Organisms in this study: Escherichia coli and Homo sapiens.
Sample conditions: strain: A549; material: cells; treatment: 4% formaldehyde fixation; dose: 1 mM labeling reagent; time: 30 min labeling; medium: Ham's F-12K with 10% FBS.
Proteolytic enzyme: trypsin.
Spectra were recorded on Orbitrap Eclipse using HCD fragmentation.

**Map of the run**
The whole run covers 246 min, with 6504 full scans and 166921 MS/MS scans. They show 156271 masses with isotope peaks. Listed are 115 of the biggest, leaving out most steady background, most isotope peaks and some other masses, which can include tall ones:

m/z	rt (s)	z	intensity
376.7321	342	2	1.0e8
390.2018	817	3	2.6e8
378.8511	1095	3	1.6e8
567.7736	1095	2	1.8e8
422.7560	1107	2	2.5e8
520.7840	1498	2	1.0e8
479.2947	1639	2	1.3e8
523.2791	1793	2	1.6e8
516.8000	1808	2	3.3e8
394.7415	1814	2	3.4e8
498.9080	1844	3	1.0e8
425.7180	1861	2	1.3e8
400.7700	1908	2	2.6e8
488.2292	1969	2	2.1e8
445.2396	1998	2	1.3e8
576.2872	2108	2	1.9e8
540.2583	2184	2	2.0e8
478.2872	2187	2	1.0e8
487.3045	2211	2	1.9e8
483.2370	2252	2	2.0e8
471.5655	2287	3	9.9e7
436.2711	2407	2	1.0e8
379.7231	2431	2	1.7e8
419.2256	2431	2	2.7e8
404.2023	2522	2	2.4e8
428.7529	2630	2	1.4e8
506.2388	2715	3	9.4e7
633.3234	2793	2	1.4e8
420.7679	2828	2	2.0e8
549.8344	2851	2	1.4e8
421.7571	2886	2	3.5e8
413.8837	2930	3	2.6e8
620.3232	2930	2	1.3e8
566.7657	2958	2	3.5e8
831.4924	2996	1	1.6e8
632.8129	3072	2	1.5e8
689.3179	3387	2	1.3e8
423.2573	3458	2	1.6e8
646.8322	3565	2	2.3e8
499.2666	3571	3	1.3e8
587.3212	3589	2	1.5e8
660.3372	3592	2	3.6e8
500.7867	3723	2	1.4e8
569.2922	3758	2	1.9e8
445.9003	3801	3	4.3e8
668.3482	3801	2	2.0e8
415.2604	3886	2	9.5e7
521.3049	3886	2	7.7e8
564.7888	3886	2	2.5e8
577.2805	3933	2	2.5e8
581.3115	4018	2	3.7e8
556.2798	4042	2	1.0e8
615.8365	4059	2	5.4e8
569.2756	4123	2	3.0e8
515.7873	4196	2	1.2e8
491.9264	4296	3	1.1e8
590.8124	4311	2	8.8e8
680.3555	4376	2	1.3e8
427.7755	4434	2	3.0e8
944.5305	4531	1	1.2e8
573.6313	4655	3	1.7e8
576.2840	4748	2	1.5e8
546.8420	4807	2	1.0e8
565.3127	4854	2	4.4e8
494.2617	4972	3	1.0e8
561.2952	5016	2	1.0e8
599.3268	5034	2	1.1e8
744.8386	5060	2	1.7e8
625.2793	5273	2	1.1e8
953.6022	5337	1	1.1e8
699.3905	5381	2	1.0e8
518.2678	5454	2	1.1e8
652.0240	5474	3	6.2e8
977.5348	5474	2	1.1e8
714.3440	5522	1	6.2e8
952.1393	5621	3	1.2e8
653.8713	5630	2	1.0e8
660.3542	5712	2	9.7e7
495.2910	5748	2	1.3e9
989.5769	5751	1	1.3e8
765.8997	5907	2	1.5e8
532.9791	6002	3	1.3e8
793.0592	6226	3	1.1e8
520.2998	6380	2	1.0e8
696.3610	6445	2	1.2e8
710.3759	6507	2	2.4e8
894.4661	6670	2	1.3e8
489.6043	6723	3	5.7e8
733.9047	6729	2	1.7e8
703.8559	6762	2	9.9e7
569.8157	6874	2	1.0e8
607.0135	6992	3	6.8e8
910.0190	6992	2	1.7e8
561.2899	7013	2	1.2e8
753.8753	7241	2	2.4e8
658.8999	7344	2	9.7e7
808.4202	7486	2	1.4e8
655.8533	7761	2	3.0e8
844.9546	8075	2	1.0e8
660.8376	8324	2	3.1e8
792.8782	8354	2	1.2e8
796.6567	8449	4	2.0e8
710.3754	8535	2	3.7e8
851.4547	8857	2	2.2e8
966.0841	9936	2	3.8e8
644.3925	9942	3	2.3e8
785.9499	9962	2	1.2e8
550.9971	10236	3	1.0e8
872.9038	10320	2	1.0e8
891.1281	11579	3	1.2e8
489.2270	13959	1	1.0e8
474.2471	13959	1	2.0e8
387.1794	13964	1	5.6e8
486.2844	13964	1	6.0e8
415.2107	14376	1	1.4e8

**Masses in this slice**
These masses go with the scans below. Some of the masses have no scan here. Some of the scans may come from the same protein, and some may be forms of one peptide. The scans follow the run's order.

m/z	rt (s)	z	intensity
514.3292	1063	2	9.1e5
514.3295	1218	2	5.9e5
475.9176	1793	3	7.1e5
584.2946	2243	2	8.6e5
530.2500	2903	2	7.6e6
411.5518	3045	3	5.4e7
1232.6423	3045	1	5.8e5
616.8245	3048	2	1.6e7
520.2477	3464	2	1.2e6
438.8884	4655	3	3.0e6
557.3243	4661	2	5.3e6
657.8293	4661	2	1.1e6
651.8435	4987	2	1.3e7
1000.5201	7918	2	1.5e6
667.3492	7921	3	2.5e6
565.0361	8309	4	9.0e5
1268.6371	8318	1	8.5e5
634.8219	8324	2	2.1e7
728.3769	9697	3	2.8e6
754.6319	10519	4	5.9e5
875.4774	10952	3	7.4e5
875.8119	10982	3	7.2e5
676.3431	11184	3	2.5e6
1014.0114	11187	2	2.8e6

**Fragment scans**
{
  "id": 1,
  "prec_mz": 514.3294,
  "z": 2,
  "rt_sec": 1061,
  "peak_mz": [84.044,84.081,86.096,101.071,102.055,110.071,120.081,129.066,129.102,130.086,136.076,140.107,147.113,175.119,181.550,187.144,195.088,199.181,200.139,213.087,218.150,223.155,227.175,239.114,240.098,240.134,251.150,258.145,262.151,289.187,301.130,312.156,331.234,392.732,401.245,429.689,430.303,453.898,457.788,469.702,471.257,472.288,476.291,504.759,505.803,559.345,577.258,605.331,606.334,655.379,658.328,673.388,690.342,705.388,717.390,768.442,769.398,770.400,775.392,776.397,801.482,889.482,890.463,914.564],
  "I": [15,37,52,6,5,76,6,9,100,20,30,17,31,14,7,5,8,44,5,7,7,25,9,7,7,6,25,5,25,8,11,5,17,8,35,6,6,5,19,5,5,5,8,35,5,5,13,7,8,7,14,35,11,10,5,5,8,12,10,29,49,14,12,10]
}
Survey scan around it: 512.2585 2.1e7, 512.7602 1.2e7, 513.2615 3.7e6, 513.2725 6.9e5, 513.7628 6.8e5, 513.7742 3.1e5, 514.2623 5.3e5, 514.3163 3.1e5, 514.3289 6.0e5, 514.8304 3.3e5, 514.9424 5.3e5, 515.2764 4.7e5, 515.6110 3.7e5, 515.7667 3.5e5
Annotated peaks: 147.113 [y(1)], 331.234 [y(2)], 430.303 [y(3)], 559.345 [y(4)], 673.388 [y(5)], 801.482 [y(6)], 401.245 [y(6) 2+], 914.564 [y(7)], 457.788 [y(7) 2+], 227.175 [b(2)], 129.102 [y(1)-H2O], 130.086 [y(1)-NH3], 655.379 [y(5)-H2O], 392.732 [y(6)-NH3 2+], 199.181 [a(2)], 471.257 [internal KNEV], 84.044 [immonium E-H2O], 84.081 [immonium K-NH3], 86.096 [immonium L/I], 102.055 [immonium E]
Candidate: IIKNEVK(+56.03)K
Chance of being right: 90%
From: Large ribosomal subunit protein eL14 (RPL14, P50914)

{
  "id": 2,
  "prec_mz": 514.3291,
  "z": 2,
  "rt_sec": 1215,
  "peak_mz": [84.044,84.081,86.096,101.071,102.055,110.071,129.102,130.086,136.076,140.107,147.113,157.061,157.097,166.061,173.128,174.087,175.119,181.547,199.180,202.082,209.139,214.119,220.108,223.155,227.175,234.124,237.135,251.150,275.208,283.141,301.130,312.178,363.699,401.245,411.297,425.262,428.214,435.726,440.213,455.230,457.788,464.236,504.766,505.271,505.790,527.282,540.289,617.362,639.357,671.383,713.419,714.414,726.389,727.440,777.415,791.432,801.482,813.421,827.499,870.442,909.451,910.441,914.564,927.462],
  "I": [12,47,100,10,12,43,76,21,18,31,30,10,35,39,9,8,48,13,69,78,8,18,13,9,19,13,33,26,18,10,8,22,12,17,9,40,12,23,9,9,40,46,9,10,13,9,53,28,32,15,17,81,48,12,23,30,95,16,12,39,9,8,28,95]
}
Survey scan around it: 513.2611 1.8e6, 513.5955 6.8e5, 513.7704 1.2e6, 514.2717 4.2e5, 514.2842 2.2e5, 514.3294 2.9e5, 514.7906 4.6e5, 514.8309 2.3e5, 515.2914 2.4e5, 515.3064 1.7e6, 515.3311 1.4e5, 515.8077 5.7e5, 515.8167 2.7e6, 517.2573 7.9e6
The same precursor as scan 1, but 3 min later. A modification may sit on another residue here, which would move the fragments between the two sites. Shared peaks include that scan's b(2), y(1), y(6), y(6) 2+, y(7) and y(7) 2+.
Annotated peaks: 147.113 [y(1)], 275.208 [y(2)], 617.362 [y(5)], 801.482 [y(6)], 401.245 [y(6) 2+], 914.564 [y(7)], 457.788 [y(7) 2+], 227.175 [b(2)], 411.297 [b(3)], 129.102 [y(1)-H2O], 130.086 [y(1)-NH3], 199.180 [a(2)], 428.214 [internal K(+56.03)NE], 527.282 [internal K(+56.03)NEV], 84.044 [immonium E-H2O], 84.081 [immonium K-NH3], 86.096 [immonium L/I], 102.055 [immonium E]
Candidate: IIK(+56.03)NEVKK
Chance of being right: 90%
From: Large ribosomal subunit protein eL14 (RPL14, P50914)

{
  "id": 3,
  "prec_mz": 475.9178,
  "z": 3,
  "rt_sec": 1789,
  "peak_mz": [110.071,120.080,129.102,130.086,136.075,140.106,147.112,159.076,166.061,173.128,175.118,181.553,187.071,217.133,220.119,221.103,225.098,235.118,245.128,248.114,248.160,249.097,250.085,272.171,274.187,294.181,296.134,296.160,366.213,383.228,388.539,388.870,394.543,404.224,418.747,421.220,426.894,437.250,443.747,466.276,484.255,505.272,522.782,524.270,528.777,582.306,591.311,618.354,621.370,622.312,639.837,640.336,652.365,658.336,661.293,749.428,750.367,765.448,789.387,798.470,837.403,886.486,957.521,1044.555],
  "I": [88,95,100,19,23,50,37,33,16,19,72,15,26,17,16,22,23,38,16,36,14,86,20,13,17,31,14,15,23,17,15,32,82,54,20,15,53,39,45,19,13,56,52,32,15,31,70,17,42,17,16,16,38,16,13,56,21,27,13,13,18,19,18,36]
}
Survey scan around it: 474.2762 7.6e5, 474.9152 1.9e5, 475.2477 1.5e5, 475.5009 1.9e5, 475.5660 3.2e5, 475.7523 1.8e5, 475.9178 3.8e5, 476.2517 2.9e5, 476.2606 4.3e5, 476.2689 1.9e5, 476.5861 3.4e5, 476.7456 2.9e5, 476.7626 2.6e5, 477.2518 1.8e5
Annotated peaks: 175.118 [y(1)], 274.187 [y(2)], 437.250 [y(3)], 621.370 [y(4)], 749.428 [y(5)], 886.486 [y(6)], 443.747 [y(6) 2+], 957.521 [y(7)], 1044.555 [y(8)], 522.782 [y(8) 2+], 591.311 [y(9) 2+], 394.543 [y(9) 3+], 639.837 [y(10) 2+], 426.894 [y(10) 3+], 245.128 [b(2)], 582.306 [y(9)-H2O 2+], 217.133 [a(2)], 296.134 [internal HSA], 110.071 [immonium H], 120.080 [immonium F], 136.075 [immonium Y], 640.336 [y(10) 2+ M+1]
Candidate: FPHSAHQK(+56.03)YVR
Chance of being right: 90%
From: Large ribosomal subunit protein eL14 (RPL14, P50914)

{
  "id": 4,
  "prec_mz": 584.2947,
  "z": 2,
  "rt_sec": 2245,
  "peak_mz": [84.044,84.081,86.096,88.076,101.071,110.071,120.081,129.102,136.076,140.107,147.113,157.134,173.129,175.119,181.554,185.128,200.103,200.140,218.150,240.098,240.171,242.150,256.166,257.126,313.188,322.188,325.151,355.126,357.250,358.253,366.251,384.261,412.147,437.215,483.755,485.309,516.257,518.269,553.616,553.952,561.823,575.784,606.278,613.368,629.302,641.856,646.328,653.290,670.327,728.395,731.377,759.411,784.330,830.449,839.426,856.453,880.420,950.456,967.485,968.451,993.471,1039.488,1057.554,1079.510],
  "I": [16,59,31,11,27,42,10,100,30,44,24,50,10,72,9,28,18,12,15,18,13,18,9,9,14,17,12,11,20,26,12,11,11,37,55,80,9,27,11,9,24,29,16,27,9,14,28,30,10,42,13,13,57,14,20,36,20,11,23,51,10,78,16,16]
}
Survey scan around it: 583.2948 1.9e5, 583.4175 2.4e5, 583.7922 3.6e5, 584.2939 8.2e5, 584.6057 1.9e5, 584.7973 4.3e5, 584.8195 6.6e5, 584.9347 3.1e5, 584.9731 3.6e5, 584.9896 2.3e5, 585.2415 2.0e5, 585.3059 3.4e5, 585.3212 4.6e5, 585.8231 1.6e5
Annotated peaks: 175.119 [y(1)], 437.215 [y(3)], 653.290 [y(5)], 784.330 [y(6)], 968.451 [y(7)], 1039.488 [y(8)], 200.140 [b(2)], 384.261 [b(3)], 731.377 [b(6)], 993.471 [b(8)], 366.251 [b(3)-H2O], 575.784 [precursor-NH3 2+], 84.081 [immonium K-NH3], 120.081 [immonium F]
Candidate: KAK(+56.03)MTDFDR
Chance of being right: 90%
From: Large ribosomal subunit protein eL14 (RPL14, P50914)

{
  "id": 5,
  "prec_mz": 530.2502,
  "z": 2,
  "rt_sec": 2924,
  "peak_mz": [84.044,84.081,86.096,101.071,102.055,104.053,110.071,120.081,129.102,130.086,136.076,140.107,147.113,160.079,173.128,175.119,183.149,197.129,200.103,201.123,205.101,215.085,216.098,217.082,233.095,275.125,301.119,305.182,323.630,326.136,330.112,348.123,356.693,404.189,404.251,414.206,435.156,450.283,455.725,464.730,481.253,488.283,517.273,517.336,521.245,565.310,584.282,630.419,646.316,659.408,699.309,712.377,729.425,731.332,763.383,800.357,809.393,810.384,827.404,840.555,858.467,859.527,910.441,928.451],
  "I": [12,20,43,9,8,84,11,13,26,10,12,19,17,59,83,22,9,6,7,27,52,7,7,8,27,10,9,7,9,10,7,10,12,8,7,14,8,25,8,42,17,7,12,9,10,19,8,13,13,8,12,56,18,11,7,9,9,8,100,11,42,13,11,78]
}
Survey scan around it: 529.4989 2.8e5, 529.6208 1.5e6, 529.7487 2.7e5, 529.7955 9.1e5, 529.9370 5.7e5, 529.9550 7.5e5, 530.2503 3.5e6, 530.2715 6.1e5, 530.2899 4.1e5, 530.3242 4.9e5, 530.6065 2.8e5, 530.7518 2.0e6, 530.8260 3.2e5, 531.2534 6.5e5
Annotated peaks: 147.113 [y(1)], 450.283 [y(3)], 565.310 [y(4)], 712.377 [y(5)], 356.693 [y(5) 2+], 827.404 [y(6)], 414.206 [y(6) 2+], 928.451 [y(7)], 464.730 [y(7) 2+], 233.095 [b(2)], 348.123 [b(3)], 129.102 [y(1)-H2O], 130.086 [y(1)-NH3], 809.393 [y(6)-H2O], 810.384 [y(6)-NH3], 910.441 [y(7)-H2O], 455.725 [y(7)-H2O 2+], 215.085 [b(2)-H2O], 330.112 [b(3)-H2O], 205.101 [a(2)], 521.245 [precursor-H2O 2+], 217.082 [internal TD], 84.081 [immonium K-NH3], 104.053 [immonium M], 120.081 [immonium F]
Candidate: MTDFDRFK
Chance of being right: 99%
From: Large ribosomal subunit protein eL14 (RPL14, P50914)

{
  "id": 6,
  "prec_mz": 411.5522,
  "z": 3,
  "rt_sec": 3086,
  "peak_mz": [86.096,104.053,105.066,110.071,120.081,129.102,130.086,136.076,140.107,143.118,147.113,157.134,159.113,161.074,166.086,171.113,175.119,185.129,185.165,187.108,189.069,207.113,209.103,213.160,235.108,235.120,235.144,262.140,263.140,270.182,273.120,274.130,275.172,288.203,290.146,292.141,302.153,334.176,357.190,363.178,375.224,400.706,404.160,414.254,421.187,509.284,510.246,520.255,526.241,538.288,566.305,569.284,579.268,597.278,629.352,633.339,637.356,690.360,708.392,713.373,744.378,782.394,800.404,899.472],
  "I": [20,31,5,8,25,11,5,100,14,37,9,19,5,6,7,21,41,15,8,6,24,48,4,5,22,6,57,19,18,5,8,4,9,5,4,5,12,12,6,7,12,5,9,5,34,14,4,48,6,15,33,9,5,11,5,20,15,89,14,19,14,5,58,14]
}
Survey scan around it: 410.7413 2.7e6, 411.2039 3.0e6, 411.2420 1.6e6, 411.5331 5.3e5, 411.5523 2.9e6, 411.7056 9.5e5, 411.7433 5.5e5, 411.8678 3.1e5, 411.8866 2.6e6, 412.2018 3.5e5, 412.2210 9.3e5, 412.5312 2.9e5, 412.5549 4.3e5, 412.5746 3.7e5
Annotated peaks: 147.113 [y(1)], 275.172 [y(3)], 509.284 [y(5)], 566.305 [y(6)], 713.373 [y(7)], 357.190 [y(7) 2+], 800.404 [y(8)], 400.706 [y(8) 2+], 899.472 [y(9)], 171.113 [b(2)], 334.176 [b(3)], 129.102 [y(1)-H2O], 130.086 [y(1)-NH3], 187.108 [y(2)-NH3], 782.394 [y(8)-H2O], 143.118 [a(2)], 292.141 [internal GPH], 363.178 [internal GPHA], 110.071 [immonium H], 120.081 [immonium F], 136.076 [immonium Y]
Candidate: VAYVSFGPHAGK
Chance of being right: 99%
From: Large ribosomal subunit protein eL14 (RPL14, P50914)
Likely also present: MGLVMDR (2+), giving 175.119 [y(1)], 189.069 [b(2)], 290.146 [y(2)], 302.153 [b(3)], 421.187 [y(3)], 520.255 [y(4)], 633.339 [y(5)], 690.360 [y(6)]

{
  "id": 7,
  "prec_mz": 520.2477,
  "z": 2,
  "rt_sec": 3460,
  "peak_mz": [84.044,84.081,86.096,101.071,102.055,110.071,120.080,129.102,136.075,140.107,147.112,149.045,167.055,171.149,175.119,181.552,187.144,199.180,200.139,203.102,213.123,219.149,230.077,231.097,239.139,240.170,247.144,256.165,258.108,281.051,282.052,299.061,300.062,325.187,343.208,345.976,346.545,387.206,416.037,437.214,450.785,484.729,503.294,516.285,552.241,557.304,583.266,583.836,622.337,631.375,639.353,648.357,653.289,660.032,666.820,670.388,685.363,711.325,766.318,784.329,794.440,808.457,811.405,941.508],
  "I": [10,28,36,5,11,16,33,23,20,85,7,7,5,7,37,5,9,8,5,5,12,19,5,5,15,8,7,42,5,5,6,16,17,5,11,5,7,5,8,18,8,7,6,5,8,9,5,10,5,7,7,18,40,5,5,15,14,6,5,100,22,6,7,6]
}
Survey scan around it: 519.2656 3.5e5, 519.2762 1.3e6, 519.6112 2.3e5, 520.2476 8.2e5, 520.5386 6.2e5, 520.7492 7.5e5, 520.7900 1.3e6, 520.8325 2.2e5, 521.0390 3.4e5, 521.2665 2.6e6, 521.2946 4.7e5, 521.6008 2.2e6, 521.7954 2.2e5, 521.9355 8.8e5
Relative to scan 4, this peptide measures about 128.09 Da lighter. Shared peaks include scan 4's y(1), y(3), y(5) and y(6). Shifted by that mass: that scan's b(3) to 256.165 (b(2) here).
Annotated peaks: 175.119 [y(1)], 437.214 [y(3)], 552.241 [y(4)], 653.289 [y(5)], 784.329 [y(6)], 484.729 [y(7) 2+], 256.165 [b(2)], 387.206 [b(3)], 766.318 [y(6)-H2O], 239.139 [b(2)-NH3], 120.080 [immonium F]
Candidate: AK(+56.03)MTDFDR
Chance of being right: 90%
From: Large ribosomal subunit protein eL14 (RPL14, P50914)

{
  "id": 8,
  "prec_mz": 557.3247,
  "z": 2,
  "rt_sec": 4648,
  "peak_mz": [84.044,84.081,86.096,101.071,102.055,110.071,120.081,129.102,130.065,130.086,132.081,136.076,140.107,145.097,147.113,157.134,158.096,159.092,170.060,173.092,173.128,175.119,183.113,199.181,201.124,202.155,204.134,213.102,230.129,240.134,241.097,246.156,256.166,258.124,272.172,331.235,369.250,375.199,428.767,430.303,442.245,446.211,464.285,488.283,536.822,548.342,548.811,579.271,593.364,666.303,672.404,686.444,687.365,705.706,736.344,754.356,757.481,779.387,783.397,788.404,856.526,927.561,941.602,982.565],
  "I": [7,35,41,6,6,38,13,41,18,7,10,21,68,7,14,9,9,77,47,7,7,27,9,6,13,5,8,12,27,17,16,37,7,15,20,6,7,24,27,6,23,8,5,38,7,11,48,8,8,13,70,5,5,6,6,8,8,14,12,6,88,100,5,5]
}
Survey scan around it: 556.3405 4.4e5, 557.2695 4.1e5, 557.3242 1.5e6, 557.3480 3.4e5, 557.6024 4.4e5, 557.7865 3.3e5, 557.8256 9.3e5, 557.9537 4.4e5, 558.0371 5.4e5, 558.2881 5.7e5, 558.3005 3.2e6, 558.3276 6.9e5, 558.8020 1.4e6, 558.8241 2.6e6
Annotated peaks: 175.119 [y(1)], 246.156 [y(2)], 375.199 [y(3)], 488.283 [y(4)], 672.404 [y(5)], 856.526 [y(6)], 428.767 [y(6) 2+], 927.561 [y(7)], 464.285 [y(7) 2+], 258.124 [b(2)], 442.245 [b(3)], 230.129 [a(2)], 548.811 [precursor-NH3 2+], 256.166 [internal AK(+56.03)], 369.250 [internal K(+56.03)K(+56.03)], 84.044 [immonium E-H2O], 86.096 [immonium L/I], 102.055 [immonium E], 159.092 [immonium W]
Candidate: WAK(+56.03)K(+56.03)IEAR
Chance of being right: 90%
From: Large ribosomal subunit protein eL14 (RPL14, P50914)

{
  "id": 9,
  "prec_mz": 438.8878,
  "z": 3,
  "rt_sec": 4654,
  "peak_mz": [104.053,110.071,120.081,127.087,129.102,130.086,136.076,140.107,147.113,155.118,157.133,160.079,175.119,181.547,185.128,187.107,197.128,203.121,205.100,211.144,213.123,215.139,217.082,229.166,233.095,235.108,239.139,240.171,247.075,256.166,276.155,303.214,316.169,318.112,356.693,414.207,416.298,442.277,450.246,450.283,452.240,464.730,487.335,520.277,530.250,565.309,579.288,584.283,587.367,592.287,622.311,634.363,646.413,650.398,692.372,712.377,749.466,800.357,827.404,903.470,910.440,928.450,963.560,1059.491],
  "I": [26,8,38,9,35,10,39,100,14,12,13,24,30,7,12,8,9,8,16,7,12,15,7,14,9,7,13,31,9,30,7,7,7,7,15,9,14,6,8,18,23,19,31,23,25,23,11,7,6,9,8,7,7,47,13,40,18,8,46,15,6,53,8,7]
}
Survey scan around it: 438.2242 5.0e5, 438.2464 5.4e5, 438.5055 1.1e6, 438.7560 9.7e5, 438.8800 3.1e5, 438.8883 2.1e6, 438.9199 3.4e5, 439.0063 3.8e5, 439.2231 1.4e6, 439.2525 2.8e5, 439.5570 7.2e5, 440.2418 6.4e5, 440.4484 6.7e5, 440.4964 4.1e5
Relative to scan 7, this peptide measures about 275.16 Da heavier. Shared peaks include that scan's b(2). Moved by the same mass: that scan's y(1) to 450.283 (y(3) here), y(3) to 712.377 (y(5) here), y(4) to 827.404 (y(6) here), y(5) to 928.450 (y(7) here), y(6) to 1059.491 (y(8) here).
Annotated peaks: 147.113 [y(1)], 450.283 [y(3)], 565.309 [y(4)], 712.377 [y(5)], 356.693 [y(5) 2+], 827.404 [y(6)], 414.207 [y(6) 2+], 928.450 [y(7)], 464.730 [y(7) 2+], 1059.491 [y(8)], 530.250 [y(8) 2+], 622.311 [y(9) 2+], 256.166 [b(2)], 129.102 [y(1)-H2O], 130.086 [y(1)-NH3], 910.440 [y(7)-H2O], 239.139 [b(2)-NH3], 104.053 [immonium M], 120.081 [immonium F]
Candidate: AK(+56.03)MTDFDRFK
Chance of being right: 90%
From: Large ribosomal subunit protein eL14 (RPL14, P50914)

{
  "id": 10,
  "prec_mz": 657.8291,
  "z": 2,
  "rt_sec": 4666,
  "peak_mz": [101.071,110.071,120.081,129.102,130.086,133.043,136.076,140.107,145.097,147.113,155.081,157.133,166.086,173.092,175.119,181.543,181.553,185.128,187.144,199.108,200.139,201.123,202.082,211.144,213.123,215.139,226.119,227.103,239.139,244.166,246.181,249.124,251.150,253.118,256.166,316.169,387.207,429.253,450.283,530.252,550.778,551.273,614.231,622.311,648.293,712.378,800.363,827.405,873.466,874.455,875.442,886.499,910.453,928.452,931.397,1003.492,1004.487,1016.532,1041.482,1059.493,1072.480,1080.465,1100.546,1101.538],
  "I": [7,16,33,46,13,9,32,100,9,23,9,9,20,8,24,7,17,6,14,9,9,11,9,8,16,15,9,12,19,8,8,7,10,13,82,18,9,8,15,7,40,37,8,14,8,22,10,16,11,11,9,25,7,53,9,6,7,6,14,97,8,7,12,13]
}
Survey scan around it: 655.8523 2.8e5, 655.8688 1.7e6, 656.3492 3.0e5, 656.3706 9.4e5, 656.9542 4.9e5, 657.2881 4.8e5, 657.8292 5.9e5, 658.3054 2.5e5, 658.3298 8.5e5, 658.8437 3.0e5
The same neutral mass as scan 9, in a different charge state and at about the same time. The peaks in common include scan 9's y(1), y(3), y(5), y(6), y(7), y(8), y(8) 2+ and y(9) 2+.
Annotated peaks: 147.113 [y(1)], 450.283 [y(3)], 712.378 [y(5)], 827.405 [y(6)], 928.452 [y(7)], 1059.493 [y(8)], 530.252 [y(8) 2+], 622.311 [y(9) 2+], 256.166 [b(2)], 387.207 [b(3)], 129.102 [y(1)-H2O], 130.086 [y(1)-NH3], 1041.482 [y(8)-H2O], 239.139 [b(2)-NH3], 120.081 [immonium F]
Candidate: AK(+56.03)MTDFDRFK
Chance of being right: 90%
From: Large ribosomal subunit protein eL14 (RPL14, P50914)

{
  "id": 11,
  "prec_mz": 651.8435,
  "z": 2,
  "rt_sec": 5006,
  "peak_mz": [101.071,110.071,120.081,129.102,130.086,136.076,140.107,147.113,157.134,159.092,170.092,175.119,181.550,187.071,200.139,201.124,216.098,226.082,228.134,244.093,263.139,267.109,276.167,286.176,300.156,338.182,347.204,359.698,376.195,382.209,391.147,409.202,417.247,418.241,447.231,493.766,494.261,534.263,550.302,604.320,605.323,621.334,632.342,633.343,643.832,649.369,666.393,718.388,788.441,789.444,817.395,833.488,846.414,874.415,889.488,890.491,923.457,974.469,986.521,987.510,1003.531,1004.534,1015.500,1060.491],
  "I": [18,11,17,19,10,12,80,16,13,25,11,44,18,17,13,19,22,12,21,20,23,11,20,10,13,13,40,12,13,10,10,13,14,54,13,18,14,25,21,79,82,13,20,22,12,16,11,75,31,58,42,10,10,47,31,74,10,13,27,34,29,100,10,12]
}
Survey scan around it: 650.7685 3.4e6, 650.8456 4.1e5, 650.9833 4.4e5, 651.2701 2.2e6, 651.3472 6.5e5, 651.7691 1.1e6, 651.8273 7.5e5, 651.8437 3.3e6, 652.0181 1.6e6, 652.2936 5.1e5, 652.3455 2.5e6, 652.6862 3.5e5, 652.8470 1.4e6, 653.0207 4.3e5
Annotated peaks: 175.119 [y(1)], 276.167 [y(2)], 347.204 [y(3)], 418.241 [y(4)], 604.320 [y(5)], 788.441 [y(6)], 889.488 [y(7)], 1003.531 [y(8)], 187.071 [b(2)], 300.156 [b(3)], 550.302 [y(9)-NH3 2+], 159.092 [immonium W]
Candidate: ADINTK(+56.03)WAATR
Chance of being right: 90%
From: Large ribosomal subunit protein eL14 (RPL14, P50914)

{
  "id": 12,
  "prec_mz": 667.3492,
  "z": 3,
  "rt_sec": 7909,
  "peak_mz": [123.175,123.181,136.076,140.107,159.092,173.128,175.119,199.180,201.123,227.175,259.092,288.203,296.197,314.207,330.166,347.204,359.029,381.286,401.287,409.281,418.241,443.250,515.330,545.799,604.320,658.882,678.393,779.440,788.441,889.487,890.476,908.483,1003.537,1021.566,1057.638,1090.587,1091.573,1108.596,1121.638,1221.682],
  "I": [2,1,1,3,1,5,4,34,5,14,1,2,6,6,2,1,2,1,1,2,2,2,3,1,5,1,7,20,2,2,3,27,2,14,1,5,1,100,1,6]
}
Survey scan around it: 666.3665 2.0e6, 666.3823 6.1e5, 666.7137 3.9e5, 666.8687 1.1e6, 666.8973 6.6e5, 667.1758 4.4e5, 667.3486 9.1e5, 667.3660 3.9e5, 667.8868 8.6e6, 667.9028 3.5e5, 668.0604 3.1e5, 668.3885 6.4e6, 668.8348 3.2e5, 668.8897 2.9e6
Annotated peaks: 175.119 [y(1)], 347.204 [y(3)], 418.241 [y(4)], 604.320 [y(5)], 788.441 [y(6)], 889.487 [y(7)], 1003.537 [y(8)], 159.092 [immonium W]
Candidate: QAWQK(+56.03)ADINTK(+56.03)WAATR
Chance of being right: 35%
From: Large ribosomal subunit protein eL14 (RPL14, P50914), if the peptide is right

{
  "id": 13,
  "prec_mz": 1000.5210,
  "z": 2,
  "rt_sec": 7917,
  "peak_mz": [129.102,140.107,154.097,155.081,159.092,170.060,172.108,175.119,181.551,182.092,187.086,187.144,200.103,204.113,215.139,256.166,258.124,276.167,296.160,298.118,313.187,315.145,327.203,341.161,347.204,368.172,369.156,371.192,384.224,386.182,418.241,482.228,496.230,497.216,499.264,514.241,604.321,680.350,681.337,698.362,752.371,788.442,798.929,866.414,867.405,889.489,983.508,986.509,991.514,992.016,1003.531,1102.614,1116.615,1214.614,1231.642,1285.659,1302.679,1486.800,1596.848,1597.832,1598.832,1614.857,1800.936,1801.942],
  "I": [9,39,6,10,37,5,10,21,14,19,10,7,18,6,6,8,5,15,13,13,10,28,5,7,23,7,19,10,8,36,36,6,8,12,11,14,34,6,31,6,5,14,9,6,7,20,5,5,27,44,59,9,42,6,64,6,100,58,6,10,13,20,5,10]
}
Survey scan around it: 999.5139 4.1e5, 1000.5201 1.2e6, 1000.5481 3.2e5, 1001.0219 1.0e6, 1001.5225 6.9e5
Compared with scan 11, the neutral mass is about 697.36 Da heavier. The peaks in common include scan 11's y(1), y(2), y(3), y(4), y(5), y(6), y(7) and y(8).
Annotated peaks: 175.119 [y(1)], 276.167 [y(2)], 347.204 [y(3)], 418.241 [y(4)], 604.321 [y(5)], 788.442 [y(6)], 889.489 [y(7)], 1003.531 [y(8)], 1116.615 [y(9)], 1231.642 [y(10)], 1302.679 [y(11)], 1486.800 [y(12)], 1614.857 [y(13)], 1800.936 [y(14)], 200.103 [b(2)], 386.182 [b(3)], 514.241 [b(4)], 698.362 [b(5)], 986.509 [y(8)-NH3], 1214.614 [y(10)-NH3], 1285.659 [y(11)-NH3], 1596.848 [y(13)-H2O], 1597.832 [y(13)-NH3], 798.929 [y(13)-H2O 2+], 182.092 [b(2)-H2O], 368.172 [b(3)-H2O], 369.156 [b(3)-NH3], 496.230 [b(4)-H2O], 497.216 [b(4)-NH3], 680.350 [b(5)-H2O], 681.337 [b(5)-NH3], 752.371 [b(6)-NH3], 866.414 [b(7)-H2O], 867.405 [b(7)-NH3], 172.108 [a(2)], 991.514 [precursor-H2O 2+], 992.016 [precursor-NH3 2+], 256.166 [internal K(+56.03)A], 258.124 [internal AW], 313.187 [internal QK(+56.03)], 315.145 [internal WQ], 371.192 [internal K(+56.03)AD], 384.224 [internal QK(+56.03)A], 499.264 [internal WQK(+56.03)], 159.092 [immonium W], 1598.832 [y(13)-NH3 M+1], 1801.942 [y(14) M+1]
Candidate: QAWQK(+56.03)ADINTK(+56.03)WAATR
Chance of being right: 90%
From: Large ribosomal subunit protein eL14 (RPL14, P50914)

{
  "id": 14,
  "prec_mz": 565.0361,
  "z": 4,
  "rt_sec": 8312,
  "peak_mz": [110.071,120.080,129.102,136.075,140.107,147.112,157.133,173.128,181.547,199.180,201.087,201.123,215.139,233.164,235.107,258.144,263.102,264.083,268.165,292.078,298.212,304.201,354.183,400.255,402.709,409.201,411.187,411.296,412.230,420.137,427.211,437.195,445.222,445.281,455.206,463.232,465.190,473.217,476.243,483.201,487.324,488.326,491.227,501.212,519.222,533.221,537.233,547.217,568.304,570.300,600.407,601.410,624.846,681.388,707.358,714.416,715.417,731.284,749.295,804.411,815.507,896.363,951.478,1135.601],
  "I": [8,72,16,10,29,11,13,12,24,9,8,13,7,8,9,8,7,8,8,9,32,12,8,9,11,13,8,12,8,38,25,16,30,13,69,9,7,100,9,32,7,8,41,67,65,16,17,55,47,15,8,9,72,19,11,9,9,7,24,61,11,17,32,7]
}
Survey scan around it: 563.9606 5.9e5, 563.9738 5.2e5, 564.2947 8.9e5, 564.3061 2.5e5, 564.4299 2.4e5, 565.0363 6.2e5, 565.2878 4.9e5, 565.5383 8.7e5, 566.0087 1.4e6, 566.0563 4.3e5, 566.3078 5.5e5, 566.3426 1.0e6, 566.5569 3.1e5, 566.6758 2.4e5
Annotated peaks: 147.112 [y(1)], 412.230 [y(3)], 570.300 [y(5)], 707.358 [y(6)], 354.183 [y(6) 2+], 804.411 [y(7)], 402.709 [y(7) 2+], 951.478 [y(8)], 476.243 [y(8) 2+], 1135.601 [y(9)], 568.304 [y(9) 2+], 624.846 [y(10) 2+], 681.388 [y(11) 2+], 292.078 [b(2)], 420.137 [b(3)], 533.221 [b(4)], 749.295 [b(6)], 896.363 [b(7)], 129.102 [y(1)-H2O], 258.144 [y(2)-NH3], 731.284 [b(6)-H2O], 264.083 [a(2)], 411.296 [internal ILK(+56.03)], 445.281 [internal LK(+56.03)F], 110.071 [immonium H], 120.080 [immonium F]
Candidate: C(+57.02)MQLTDFILK(+56.03)FPHSAHQK
Chance of being right: 90%
From: Large ribosomal subunit protein eL14 (RPL14, P50914)

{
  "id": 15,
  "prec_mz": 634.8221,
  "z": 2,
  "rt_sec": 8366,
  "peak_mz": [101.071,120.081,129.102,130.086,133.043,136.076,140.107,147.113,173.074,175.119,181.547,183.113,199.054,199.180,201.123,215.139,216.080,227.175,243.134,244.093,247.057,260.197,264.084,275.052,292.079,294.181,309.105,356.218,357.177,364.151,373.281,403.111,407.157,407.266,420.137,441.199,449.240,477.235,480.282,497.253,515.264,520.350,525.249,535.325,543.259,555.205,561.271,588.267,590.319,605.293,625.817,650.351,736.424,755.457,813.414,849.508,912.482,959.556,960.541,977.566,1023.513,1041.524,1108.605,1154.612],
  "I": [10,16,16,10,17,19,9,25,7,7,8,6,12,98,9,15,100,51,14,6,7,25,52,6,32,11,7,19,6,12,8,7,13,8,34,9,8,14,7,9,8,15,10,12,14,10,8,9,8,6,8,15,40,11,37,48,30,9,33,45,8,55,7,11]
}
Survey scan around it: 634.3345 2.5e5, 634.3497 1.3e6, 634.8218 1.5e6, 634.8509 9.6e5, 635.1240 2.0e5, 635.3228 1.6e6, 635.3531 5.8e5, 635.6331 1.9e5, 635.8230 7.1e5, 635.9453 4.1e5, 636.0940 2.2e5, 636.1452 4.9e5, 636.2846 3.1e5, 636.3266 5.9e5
Relative to scan 14, this peptide measures about 988.49 Da lighter. Recurring here: that scan's b(2), b(3) and y(1).
Annotated peaks: 147.113 [y(1)], 260.197 [y(2)], 373.281 [y(3)], 520.350 [y(4)], 736.424 [y(6)], 849.508 [y(7)], 977.566 [y(8)], 1108.605 [y(9)], 292.079 [b(2)], 420.137 [b(3)], 129.102 [y(1)-H2O], 130.086 [y(1)-NH3], 959.556 [y(8)-H2O], 960.541 [y(8)-NH3], 480.282 [y(8)-H2O 2+], 403.111 [b(3)-NH3], 133.043 [a(1)], 264.084 [a(2)], 625.817 [precursor-H2O 2+], 364.151 [internal TDF], 477.235 [internal LTDF], 101.071 [immonium Q], 120.081 [immonium F]
Candidate: C(+57.02)MQLTDFILK
Chance of being right: 99%
From: Large ribosomal subunit protein eL14 (RPL14, P50914)
Likely also present: LLEVYDQLFK (2+), giving 227.175 [b(2)], 294.181 [y(2)], 356.218 [b(3)], 407.266 [y(3)], 535.325 [y(4)], 650.351 [y(5)], 813.414 [y(6)], 912.482 [y(7)], 1041.524 [y(8)], 1154.612 [y(9)]

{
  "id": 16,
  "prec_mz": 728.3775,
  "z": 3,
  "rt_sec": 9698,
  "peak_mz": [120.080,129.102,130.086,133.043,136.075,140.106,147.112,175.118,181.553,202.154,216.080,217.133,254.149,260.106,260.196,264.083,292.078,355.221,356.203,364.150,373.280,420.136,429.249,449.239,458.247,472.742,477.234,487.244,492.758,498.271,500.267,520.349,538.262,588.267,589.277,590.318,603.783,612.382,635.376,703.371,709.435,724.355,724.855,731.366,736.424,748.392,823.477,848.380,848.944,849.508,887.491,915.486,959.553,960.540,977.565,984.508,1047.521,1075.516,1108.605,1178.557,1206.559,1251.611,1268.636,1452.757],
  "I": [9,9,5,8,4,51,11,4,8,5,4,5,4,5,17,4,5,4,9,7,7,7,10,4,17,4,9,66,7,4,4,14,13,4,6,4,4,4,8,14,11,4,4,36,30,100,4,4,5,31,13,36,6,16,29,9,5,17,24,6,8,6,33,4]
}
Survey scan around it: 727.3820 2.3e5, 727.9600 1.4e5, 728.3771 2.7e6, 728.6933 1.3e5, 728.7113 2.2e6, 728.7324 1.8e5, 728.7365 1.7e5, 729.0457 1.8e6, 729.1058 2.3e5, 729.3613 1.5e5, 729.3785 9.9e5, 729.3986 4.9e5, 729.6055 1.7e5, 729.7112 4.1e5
Compared with scan 15, this peptide measures about 914.48 Da heavier. Recurring here: scan 15's y(1), y(2), y(3), y(4), y(6), y(7), y(8) and y(9). Moved by the same mass: that scan's b(2) to 1206.559 (b(9) here).
Annotated peaks: 147.112 [y(1)], 260.196 [y(2)], 373.280 [y(3)], 520.349 [y(4)], 635.376 [y(5)], 736.424 [y(6)], 849.508 [y(7)], 977.565 [y(8)], 1108.605 [y(9)], 1268.636 [y(10)], 1452.757 [y(11)], 848.944 [y(13) 2+], 356.203 [b(3)], 487.244 [b(4)], 731.366 [b(6)], 915.486 [b(7)], 458.247 [b(7) 2+], 1075.516 [b(8)], 538.262 [b(8) 2+], 1206.559 [b(9)], 603.783 [b(9) 2+], 724.355 [b(11) 2+], 129.102 [y(1)-H2O], 130.086 [y(1)-NH3], 959.553 [y(8)-H2O], 960.540 [y(8)-NH3], 1251.611 [y(10)-NH3], 449.239 [b(7)-H2O 2+], 703.371 [a(6)], 887.491 [a(7)], 1047.521 [a(8)], 1178.557 [a(9)], 260.106 [internal MQ], 264.083 [internal C(+57.02)M-CO], 292.078 [internal C(+57.02)M], 364.150 [internal TDF], 420.136 [internal C(+57.02)MQ], 429.249 [internal PFK(+56.03)], 477.234 [internal LTDF], 589.277 [internal PFK(+56.03)C(+57.02)], 848.380 [internal PFK(+56.03)C(+57.02)MQ], 120.080 [immonium F], 133.043 [immonium C(cam)], 724.855 [b(11) 2+ M+1]
Candidate: RQAMPFK(+56.03)C(+57.02)MQLTDFILK
Chance of being right: 90%
From: Large ribosomal subunit protein eL14 (RPL14, P50914)

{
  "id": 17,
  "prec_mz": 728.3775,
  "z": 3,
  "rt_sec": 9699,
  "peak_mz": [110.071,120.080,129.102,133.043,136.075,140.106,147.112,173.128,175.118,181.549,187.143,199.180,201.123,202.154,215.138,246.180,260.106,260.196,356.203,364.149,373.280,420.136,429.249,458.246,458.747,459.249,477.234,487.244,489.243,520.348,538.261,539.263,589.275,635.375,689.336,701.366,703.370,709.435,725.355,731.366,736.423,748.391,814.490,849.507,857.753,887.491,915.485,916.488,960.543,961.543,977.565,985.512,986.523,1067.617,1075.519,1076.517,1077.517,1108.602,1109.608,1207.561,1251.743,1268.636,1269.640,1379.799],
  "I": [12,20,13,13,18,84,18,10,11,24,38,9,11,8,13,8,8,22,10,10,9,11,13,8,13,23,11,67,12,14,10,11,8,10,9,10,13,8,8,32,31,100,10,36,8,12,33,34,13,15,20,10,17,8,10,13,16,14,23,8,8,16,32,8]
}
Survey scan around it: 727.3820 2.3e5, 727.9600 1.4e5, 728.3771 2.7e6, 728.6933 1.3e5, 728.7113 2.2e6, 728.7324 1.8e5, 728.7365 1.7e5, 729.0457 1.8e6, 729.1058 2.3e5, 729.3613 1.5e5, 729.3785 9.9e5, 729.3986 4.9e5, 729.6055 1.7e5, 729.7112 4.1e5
The same precursor as scan 16 and at about the same time. Recurring here: scan 16's y(3), y(4), y(5), y(6), y(7), y(8), y(9) and y(10).
Annotated peaks: 147.112 [y(1)], 260.196 [y(2)], 373.280 [y(3)], 187.143 [y(3) 2+], 520.348 [y(4)], 635.375 [y(5)], 736.423 [y(6)], 849.507 [y(7)], 977.565 [y(8)], 1108.602 [y(9)], 1268.636 [y(10)], 356.203 [b(3)], 487.244 [b(4)], 731.366 [b(6)], 915.485 [b(7)], 458.246 [b(7) 2+], 1075.519 [b(8)], 538.261 [b(8) 2+], 129.102 [y(1)-H2O], 960.543 [y(8)-NH3], 459.249 [a(4)], 703.370 [a(6)], 887.491 [a(7)], 364.149 [internal TDF], 420.136 [internal C(+57.02)MQ], 429.249 [internal PFK(+56.03)], 477.234 [internal LTDF], 589.275 [internal PFK(+56.03)C(+57.02)], 120.080 [immonium F], 133.043 [immonium C(cam)], 916.488 [b(7) M+1], 961.543 [y(8)-NH3 M+1]
Candidate: RQAMPFK(+56.03)C(+57.02)MQLTDFILK
Chance of being right: 90%
From: Large ribosomal subunit protein eL14 (RPL14, P50914)

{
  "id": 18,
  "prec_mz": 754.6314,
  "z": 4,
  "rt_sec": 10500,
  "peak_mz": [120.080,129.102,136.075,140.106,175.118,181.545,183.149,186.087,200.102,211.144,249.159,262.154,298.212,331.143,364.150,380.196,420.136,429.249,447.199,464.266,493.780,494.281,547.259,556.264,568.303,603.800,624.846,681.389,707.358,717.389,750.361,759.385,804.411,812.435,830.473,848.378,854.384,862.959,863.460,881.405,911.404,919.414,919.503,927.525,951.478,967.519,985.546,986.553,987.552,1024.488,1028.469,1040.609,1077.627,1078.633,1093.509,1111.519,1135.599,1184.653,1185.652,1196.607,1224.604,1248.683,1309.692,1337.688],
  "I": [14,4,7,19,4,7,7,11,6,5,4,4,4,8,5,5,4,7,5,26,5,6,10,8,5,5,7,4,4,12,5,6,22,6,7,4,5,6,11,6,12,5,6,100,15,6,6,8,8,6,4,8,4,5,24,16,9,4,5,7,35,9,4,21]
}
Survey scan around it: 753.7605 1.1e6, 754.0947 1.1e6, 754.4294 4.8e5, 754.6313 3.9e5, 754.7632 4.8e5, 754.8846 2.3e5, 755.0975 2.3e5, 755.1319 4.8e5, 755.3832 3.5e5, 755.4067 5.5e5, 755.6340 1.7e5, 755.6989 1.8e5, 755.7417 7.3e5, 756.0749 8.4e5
Relative to scan 14, this peptide measures about 758.38 Da heavier. The peaks in common include scan 14's y(6), y(7), y(8), y(9), y(9) 2+, y(10) 2+ and y(11) 2+.
Annotated peaks: 707.358 [y(6)], 804.411 [y(7)], 951.478 [y(8)], 1135.599 [y(9)], 568.303 [y(9) 2+], 1248.683 [y(10)], 624.846 [y(10) 2+], 681.389 [y(11) 2+], 812.435 [y(13) 2+], 862.959 [y(14) 2+], 919.503 [y(15) 2+], 200.102 [b(2)], 331.143 [b(3)], 759.385 [b(6)], 380.196 [b(6) 2+], 919.414 [b(7)], 129.102 [y(1)-H2O], 364.150 [internal TDF], 420.136 [internal C(+57.02)MQ], 429.249 [internal PFK(+56.03)], 848.378 [internal PFK(+56.03)C(+57.02)MQ], 120.080 [immonium F], 863.460 [y(14) 2+ M+1]
Candidate: QAMPFK(+56.03)C(+57.02)MQLTDFILK(+56.03)FPHSAHQK
Chance of being right: 90%
From: Large ribosomal subunit protein eL14 (RPL14, P50914)

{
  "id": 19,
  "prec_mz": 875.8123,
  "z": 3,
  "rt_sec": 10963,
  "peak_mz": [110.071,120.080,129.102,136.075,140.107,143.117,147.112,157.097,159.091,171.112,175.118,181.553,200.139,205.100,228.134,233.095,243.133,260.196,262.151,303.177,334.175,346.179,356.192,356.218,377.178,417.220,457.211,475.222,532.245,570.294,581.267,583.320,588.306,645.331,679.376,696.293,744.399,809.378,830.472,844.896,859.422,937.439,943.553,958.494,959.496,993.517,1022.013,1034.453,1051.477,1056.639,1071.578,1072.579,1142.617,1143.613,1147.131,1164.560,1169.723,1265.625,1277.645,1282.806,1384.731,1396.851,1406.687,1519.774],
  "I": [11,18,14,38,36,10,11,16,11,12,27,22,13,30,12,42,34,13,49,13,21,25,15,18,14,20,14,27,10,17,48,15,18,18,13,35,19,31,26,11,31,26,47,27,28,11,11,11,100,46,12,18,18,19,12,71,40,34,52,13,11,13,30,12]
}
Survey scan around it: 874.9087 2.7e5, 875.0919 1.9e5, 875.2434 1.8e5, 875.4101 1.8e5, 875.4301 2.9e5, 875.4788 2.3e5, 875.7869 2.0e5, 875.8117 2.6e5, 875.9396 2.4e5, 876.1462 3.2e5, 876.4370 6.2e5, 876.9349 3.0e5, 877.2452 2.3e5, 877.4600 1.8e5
Annotated peaks: 175.118 [y(1)], 417.220 [y(3)], 532.245 [y(4)], 645.331 [y(5)], 744.399 [y(6)], 859.422 [y(7)], 1071.578 [y(9)], 1142.617 [y(10)], 171.112 [b(2)], 334.175 [b(3)], 1384.731 [b(13)], 143.117 [a(2)], 110.071 [immonium H], 120.080 [immonium F], 136.075 [immonium Y], 1143.613 [y(10) M+1]
Candidate: VAYVSFGPHAGK(+57.02)LVAIVDVIDQNR
Chance of being right: 50%
Next best: VAYVSFGPH(+57.02)AGKLVAIVDVIDQNR, 15%
The site of the modification is ambiguous.
From: Large ribosomal subunit protein eL14 (RPL14, P50914), if the peptide is right

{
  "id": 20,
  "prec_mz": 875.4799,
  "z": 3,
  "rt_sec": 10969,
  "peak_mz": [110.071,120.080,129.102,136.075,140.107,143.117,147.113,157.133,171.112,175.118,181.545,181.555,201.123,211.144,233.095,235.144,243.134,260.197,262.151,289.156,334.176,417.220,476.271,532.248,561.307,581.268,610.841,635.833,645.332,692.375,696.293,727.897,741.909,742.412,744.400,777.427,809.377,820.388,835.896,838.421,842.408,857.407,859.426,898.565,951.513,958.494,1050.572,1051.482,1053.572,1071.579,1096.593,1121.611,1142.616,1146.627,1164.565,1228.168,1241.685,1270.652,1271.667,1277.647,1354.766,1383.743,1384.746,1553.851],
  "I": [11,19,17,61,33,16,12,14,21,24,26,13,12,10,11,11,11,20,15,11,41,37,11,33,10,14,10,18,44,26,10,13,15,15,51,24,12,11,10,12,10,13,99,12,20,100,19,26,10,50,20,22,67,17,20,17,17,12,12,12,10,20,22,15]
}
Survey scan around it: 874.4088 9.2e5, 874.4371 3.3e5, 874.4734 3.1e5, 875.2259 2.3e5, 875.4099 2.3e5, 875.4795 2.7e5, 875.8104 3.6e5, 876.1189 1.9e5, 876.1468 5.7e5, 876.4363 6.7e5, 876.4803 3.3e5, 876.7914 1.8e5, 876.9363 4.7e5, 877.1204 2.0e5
Against scan 6, the neutral mass is about 1391.78 Da heavier. The peaks in common include scan 6's b(2) and b(3). Shifted by that mass, divided by the ion's charge: that scan's y(8) 2+ to 1096.593 (y(20) 2+ here).
Annotated peaks: 175.118 [y(1)], 417.220 [y(3)], 532.248 [y(4)], 645.332 [y(5)], 744.400 [y(6)], 859.426 [y(7)], 1071.579 [y(9)], 1142.616 [y(10)], 1241.685 [y(11)], 1354.766 [y(12)], 1096.593 [y(20) 2+], 171.112 [b(2)], 334.176 [b(3)], 1270.652 [b(12)], 635.833 [b(12) 2+], 1383.743 [b(13)], 692.375 [b(13) 2+], 741.909 [b(14) 2+], 1553.851 [b(15)], 777.427 [b(15) 2+], 842.408 [y(7)-NH3], 1053.572 [y(9)-H2O], 143.117 [a(2)], 110.071 [immonium H], 120.080 [immonium F], 136.075 [immonium Y], 742.412 [b(14) 2+ M+1], 1271.667 [b(12) M+1], 1384.746 [b(13) M+1]
Candidate: VAYVSFGPHAGK(+56.03)LVAIVDVIDQNR
Chance of being right: 85%
From: Large ribosomal subunit protein eL14 (RPL14, P50914)

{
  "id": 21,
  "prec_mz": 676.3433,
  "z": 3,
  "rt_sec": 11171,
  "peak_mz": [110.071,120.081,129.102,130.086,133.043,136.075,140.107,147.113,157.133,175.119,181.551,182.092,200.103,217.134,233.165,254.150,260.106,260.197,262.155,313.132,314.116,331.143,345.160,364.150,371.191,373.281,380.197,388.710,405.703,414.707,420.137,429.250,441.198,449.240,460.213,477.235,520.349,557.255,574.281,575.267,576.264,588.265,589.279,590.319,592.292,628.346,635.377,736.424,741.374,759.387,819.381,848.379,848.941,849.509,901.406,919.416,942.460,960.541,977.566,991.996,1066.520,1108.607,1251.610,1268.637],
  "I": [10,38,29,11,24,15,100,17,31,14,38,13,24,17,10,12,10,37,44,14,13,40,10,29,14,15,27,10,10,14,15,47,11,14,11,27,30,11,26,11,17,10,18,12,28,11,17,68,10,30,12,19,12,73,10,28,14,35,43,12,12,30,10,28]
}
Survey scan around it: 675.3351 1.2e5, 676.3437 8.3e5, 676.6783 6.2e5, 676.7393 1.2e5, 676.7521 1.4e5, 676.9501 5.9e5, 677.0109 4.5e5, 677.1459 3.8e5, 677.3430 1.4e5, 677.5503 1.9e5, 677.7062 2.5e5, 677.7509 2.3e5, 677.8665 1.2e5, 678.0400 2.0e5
Compared with scan 16, this peptide measures about 156.10 Da lighter. The peaks in common include scan 16's y(4), y(5), y(6), y(7), y(8), y(9), y(10) and y(13) 2+. Moved by the same mass, divided by the ion's charge: scan 16's b(3) to 200.103 (b(2) here), b(4) to 331.143 (b(3) here), b(6) to 575.267 (b(5) here), b(7) to 759.387 (b(6) here), b(7) 2+ to 380.197 (b(6) 2+ here).
Annotated peaks: 147.113 [y(1)], 260.197 [y(2)], 373.281 [y(3)], 520.349 [y(4)], 635.377 [y(5)], 736.424 [y(6)], 849.509 [y(7)], 977.566 [y(8)], 1108.607 [y(9)], 1268.637 [y(10)], 848.941 [y(13) 2+], 200.103 [b(2)], 331.143 [b(3)], 575.267 [b(5)], 759.387 [b(6)], 380.197 [b(6) 2+], 919.416 [b(7)], 460.213 [b(7) 2+], 129.102 [y(1)-H2O], 130.086 [y(1)-NH3], 960.541 [y(8)-NH3], 1251.610 [y(10)-NH3], 182.092 [b(2)-H2O], 313.132 [b(3)-H2O], 314.116 [b(3)-NH3], 557.255 [b(5)-H2O], 741.374 [b(6)-H2O], 371.191 [b(6)-H2O 2+], 901.406 [b(7)-H2O], 260.106 [internal MQ], 345.160 [internal K(+56.03)C(+57.02)], 364.150 [internal TDF], 420.137 [internal C(+57.02)MQ], 429.250 [internal PFK(+56.03)], 477.235 [internal LTDF], 589.279 [internal PFK(+56.03)C(+57.02)], 848.379 [internal PFK(+56.03)C(+57.02)MQ], 120.081 [immonium F], 133.043 [immonium C(cam)]
Candidate: QAMPFK(+56.03)C(+57.02)MQLTDFILK
Chance of being right: 90%
From: Large ribosomal subunit protein eL14 (RPL14, P50914)

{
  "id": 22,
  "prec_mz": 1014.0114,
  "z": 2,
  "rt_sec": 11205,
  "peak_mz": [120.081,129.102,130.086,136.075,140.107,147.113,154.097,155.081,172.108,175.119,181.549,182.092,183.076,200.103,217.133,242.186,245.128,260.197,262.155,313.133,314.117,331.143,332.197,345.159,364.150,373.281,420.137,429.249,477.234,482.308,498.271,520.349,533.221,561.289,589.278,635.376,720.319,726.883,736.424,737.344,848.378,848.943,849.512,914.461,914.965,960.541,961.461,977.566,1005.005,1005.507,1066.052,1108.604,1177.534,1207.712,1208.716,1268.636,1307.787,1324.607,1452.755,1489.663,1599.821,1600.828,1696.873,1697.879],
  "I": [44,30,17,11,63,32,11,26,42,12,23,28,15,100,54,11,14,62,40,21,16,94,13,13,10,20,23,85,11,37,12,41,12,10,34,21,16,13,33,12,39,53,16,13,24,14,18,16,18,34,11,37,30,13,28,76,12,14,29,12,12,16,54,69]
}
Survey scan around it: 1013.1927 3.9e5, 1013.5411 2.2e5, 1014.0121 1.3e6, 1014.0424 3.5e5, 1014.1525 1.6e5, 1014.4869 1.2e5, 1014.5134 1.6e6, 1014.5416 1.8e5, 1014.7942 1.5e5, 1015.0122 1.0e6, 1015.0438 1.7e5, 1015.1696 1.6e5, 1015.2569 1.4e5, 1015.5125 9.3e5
The same neutral mass as scan 21, in a different charge state. The peaks in common include scan 21's y(4), y(5), y(6), y(7), y(8), y(9), y(10) and y(13) 2+.
Annotated peaks: 147.113 [y(1)], 260.197 [y(2)], 373.281 [y(3)], 520.349 [y(4)], 635.376 [y(5)], 736.424 [y(6)], 849.512 [y(7)], 977.566 [y(8)], 1108.604 [y(9)], 1268.636 [y(10)], 1452.755 [y(11)], 726.883 [y(11) 2+], 1599.821 [y(12)], 1696.873 [y(13)], 848.943 [y(13) 2+], 914.461 [y(14) 2+], 200.103 [b(2)], 331.143 [b(3)], 129.102 [y(1)-H2O], 130.086 [y(1)-NH3], 242.186 [y(2)-H2O], 960.541 [y(8)-NH3], 182.092 [b(2)-H2O], 183.076 [b(2)-NH3], 313.133 [b(3)-H2O], 314.117 [b(3)-NH3], 1489.663 [b(12)-H2O], 172.108 [a(2)], 1005.005 [precursor-H2O 2+], 1005.507 [precursor-NH3 2+], 217.133 [internal PF-CO], 245.128 [internal PF], 332.197 [internal FK(+56.03)], 345.159 [internal K(+56.03)C(+57.02)], 364.150 [internal TDF], 420.137 [internal C(+57.02)MQ], 429.249 [internal PFK(+56.03)], 477.234 [internal LTDF], 533.221 [internal C(+57.02)MQL], 589.278 [internal PFK(+56.03)C(+57.02)], 720.319 [internal PFK(+56.03)C(+57.02)M], 848.378 [internal PFK(+56.03)C(+57.02)MQ], 120.081 [immonium F], 914.965 [y(14) 2+ M+1], 1600.828 [y(12) M+1], 1697.879 [y(13) M+1]
Candidate: QAMPFK(+56.03)C(+57.02)MQLTDFILK
Chance of being right: 90%
From: Large ribosomal subunit protein eL14 (RPL14, P50914)

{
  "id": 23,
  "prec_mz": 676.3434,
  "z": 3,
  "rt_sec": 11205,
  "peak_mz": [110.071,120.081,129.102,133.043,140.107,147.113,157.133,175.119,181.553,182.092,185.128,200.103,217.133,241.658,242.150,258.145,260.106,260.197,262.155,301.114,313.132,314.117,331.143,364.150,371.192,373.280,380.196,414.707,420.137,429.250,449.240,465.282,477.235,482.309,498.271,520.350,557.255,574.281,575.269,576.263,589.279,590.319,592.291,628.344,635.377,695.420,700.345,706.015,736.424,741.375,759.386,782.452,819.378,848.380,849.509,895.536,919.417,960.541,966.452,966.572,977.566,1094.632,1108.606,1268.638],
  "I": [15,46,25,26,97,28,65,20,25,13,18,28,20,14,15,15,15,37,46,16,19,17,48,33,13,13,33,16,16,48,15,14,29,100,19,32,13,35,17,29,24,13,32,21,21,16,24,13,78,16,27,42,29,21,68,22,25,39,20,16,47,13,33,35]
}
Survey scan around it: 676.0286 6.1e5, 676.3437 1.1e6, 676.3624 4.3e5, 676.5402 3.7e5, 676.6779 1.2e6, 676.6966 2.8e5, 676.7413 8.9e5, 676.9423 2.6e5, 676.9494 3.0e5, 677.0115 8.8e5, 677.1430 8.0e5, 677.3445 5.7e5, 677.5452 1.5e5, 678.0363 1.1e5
The same neutral mass as scan 22, at another charge and at about the same time. Shared peaks include scan 22's y(3), y(4), y(5), y(6), y(7), y(8), y(9) and y(10).
Annotated peaks: 147.113 [y(1)], 260.197 [y(2)], 373.280 [y(3)], 520.350 [y(4)], 635.377 [y(5)], 736.424 [y(6)], 849.509 [y(7)], 977.566 [y(8)], 1108.606 [y(9)], 1268.638 [y(10)], 200.103 [b(2)], 331.143 [b(3)], 575.269 [b(5)], 759.386 [b(6)], 380.196 [b(6) 2+], 919.417 [b(7)], 129.102 [y(1)-H2O], 960.541 [y(8)-NH3], 182.092 [b(2)-H2O], 313.132 [b(3)-H2O], 314.117 [b(3)-NH3], 557.255 [b(5)-H2O], 741.375 [b(6)-H2O], 371.192 [b(6)-H2O 2+], 242.150 [internal QL], 260.106 [internal MQ], 364.150 [internal TDF], 420.137 [internal C(+57.02)MQ], 429.250 [internal PFK(+56.03)], 477.235 [internal LTDF], 589.279 [internal PFK(+56.03)C(+57.02)], 848.380 [internal PFK(+56.03)C(+57.02)MQ], 120.081 [immonium F], 133.043 [immonium C(cam)]
Candidate: QAMPFK(+56.03)C(+57.02)MQLTDFILK
Chance of being right: 90%
From: Large ribosomal subunit protein eL14 (RPL14, P50914)

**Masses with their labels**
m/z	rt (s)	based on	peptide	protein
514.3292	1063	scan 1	IIKNEVK(+56.03)K	RPL14
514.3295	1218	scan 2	IIK(+56.03)NEVKK	RPL14
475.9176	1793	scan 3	FPHSAHQK(+56.03)YVR	RPL14
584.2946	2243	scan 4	KAK(+56.03)MTDFDR	RPL14
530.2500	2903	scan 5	MTDFDRFK	RPL14
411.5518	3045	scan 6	VAYVSFGPHAGK	RPL14
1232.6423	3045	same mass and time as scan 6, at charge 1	VAYVSFGPHAGK	RPL14
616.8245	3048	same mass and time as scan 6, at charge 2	VAYVSFGPHAGK	RPL14
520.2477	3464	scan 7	AK(+56.03)MTDFDR	RPL14
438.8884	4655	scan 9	AK(+56.03)MTDFDRFK	RPL14
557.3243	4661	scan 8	WAK(+56.03)K(+56.03)IEAR	RPL14
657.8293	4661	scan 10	AK(+56.03)MTDFDRFK	RPL14
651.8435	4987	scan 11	ADINTK(+56.03)WAATR	RPL14
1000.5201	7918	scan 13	QAWQK(+56.03)ADINTK(+56.03)WAATR	RPL14
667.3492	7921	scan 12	QAWQK(+56.03)ADINTK(+56.03)WAATR (only a guess)	RPL14, if the peptide is right
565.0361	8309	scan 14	C(+57.02)MQLTDFILK(+56.03)FPHSAHQK	RPL14
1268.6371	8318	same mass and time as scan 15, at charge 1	C(+57.02)MQLTDFILK	RPL14
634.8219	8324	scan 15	C(+57.02)MQLTDFILK	RPL14
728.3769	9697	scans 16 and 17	RQAMPFK(+56.03)C(+57.02)MQLTDFILK	RPL14
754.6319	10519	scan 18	QAMPFK(+56.03)C(+57.02)MQLTDFILK(+56.03)FPHSAHQK	RPL14
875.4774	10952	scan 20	VAYVSFGPHAGK(+56.03)LVAIVDVIDQNR	RPL14
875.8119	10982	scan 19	VAYVSFGPHAGK(+57.02)LVAIVDVIDQNR (only a guess)	RPL14, if the peptide is right
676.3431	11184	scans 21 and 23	QAMPFK(+56.03)C(+57.02)MQLTDFILK	RPL14
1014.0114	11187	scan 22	QAMPFK(+56.03)C(+57.02)MQLTDFILK	RPL14

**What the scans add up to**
- Scans 1, 2, 3, 4, 5, 6, 7, 8, 9, 10, 11, 13, 14, 15, 16, 17, 18, 20, 21, 22 and 23: 16 peptides of Large ribosomal subunit protein eL14 (RPL14, P50914). These scans cover residues 12-35, 47-98, 101-111 and 122-129 of its 215 residues. Scans 12 and 19 may belong here too.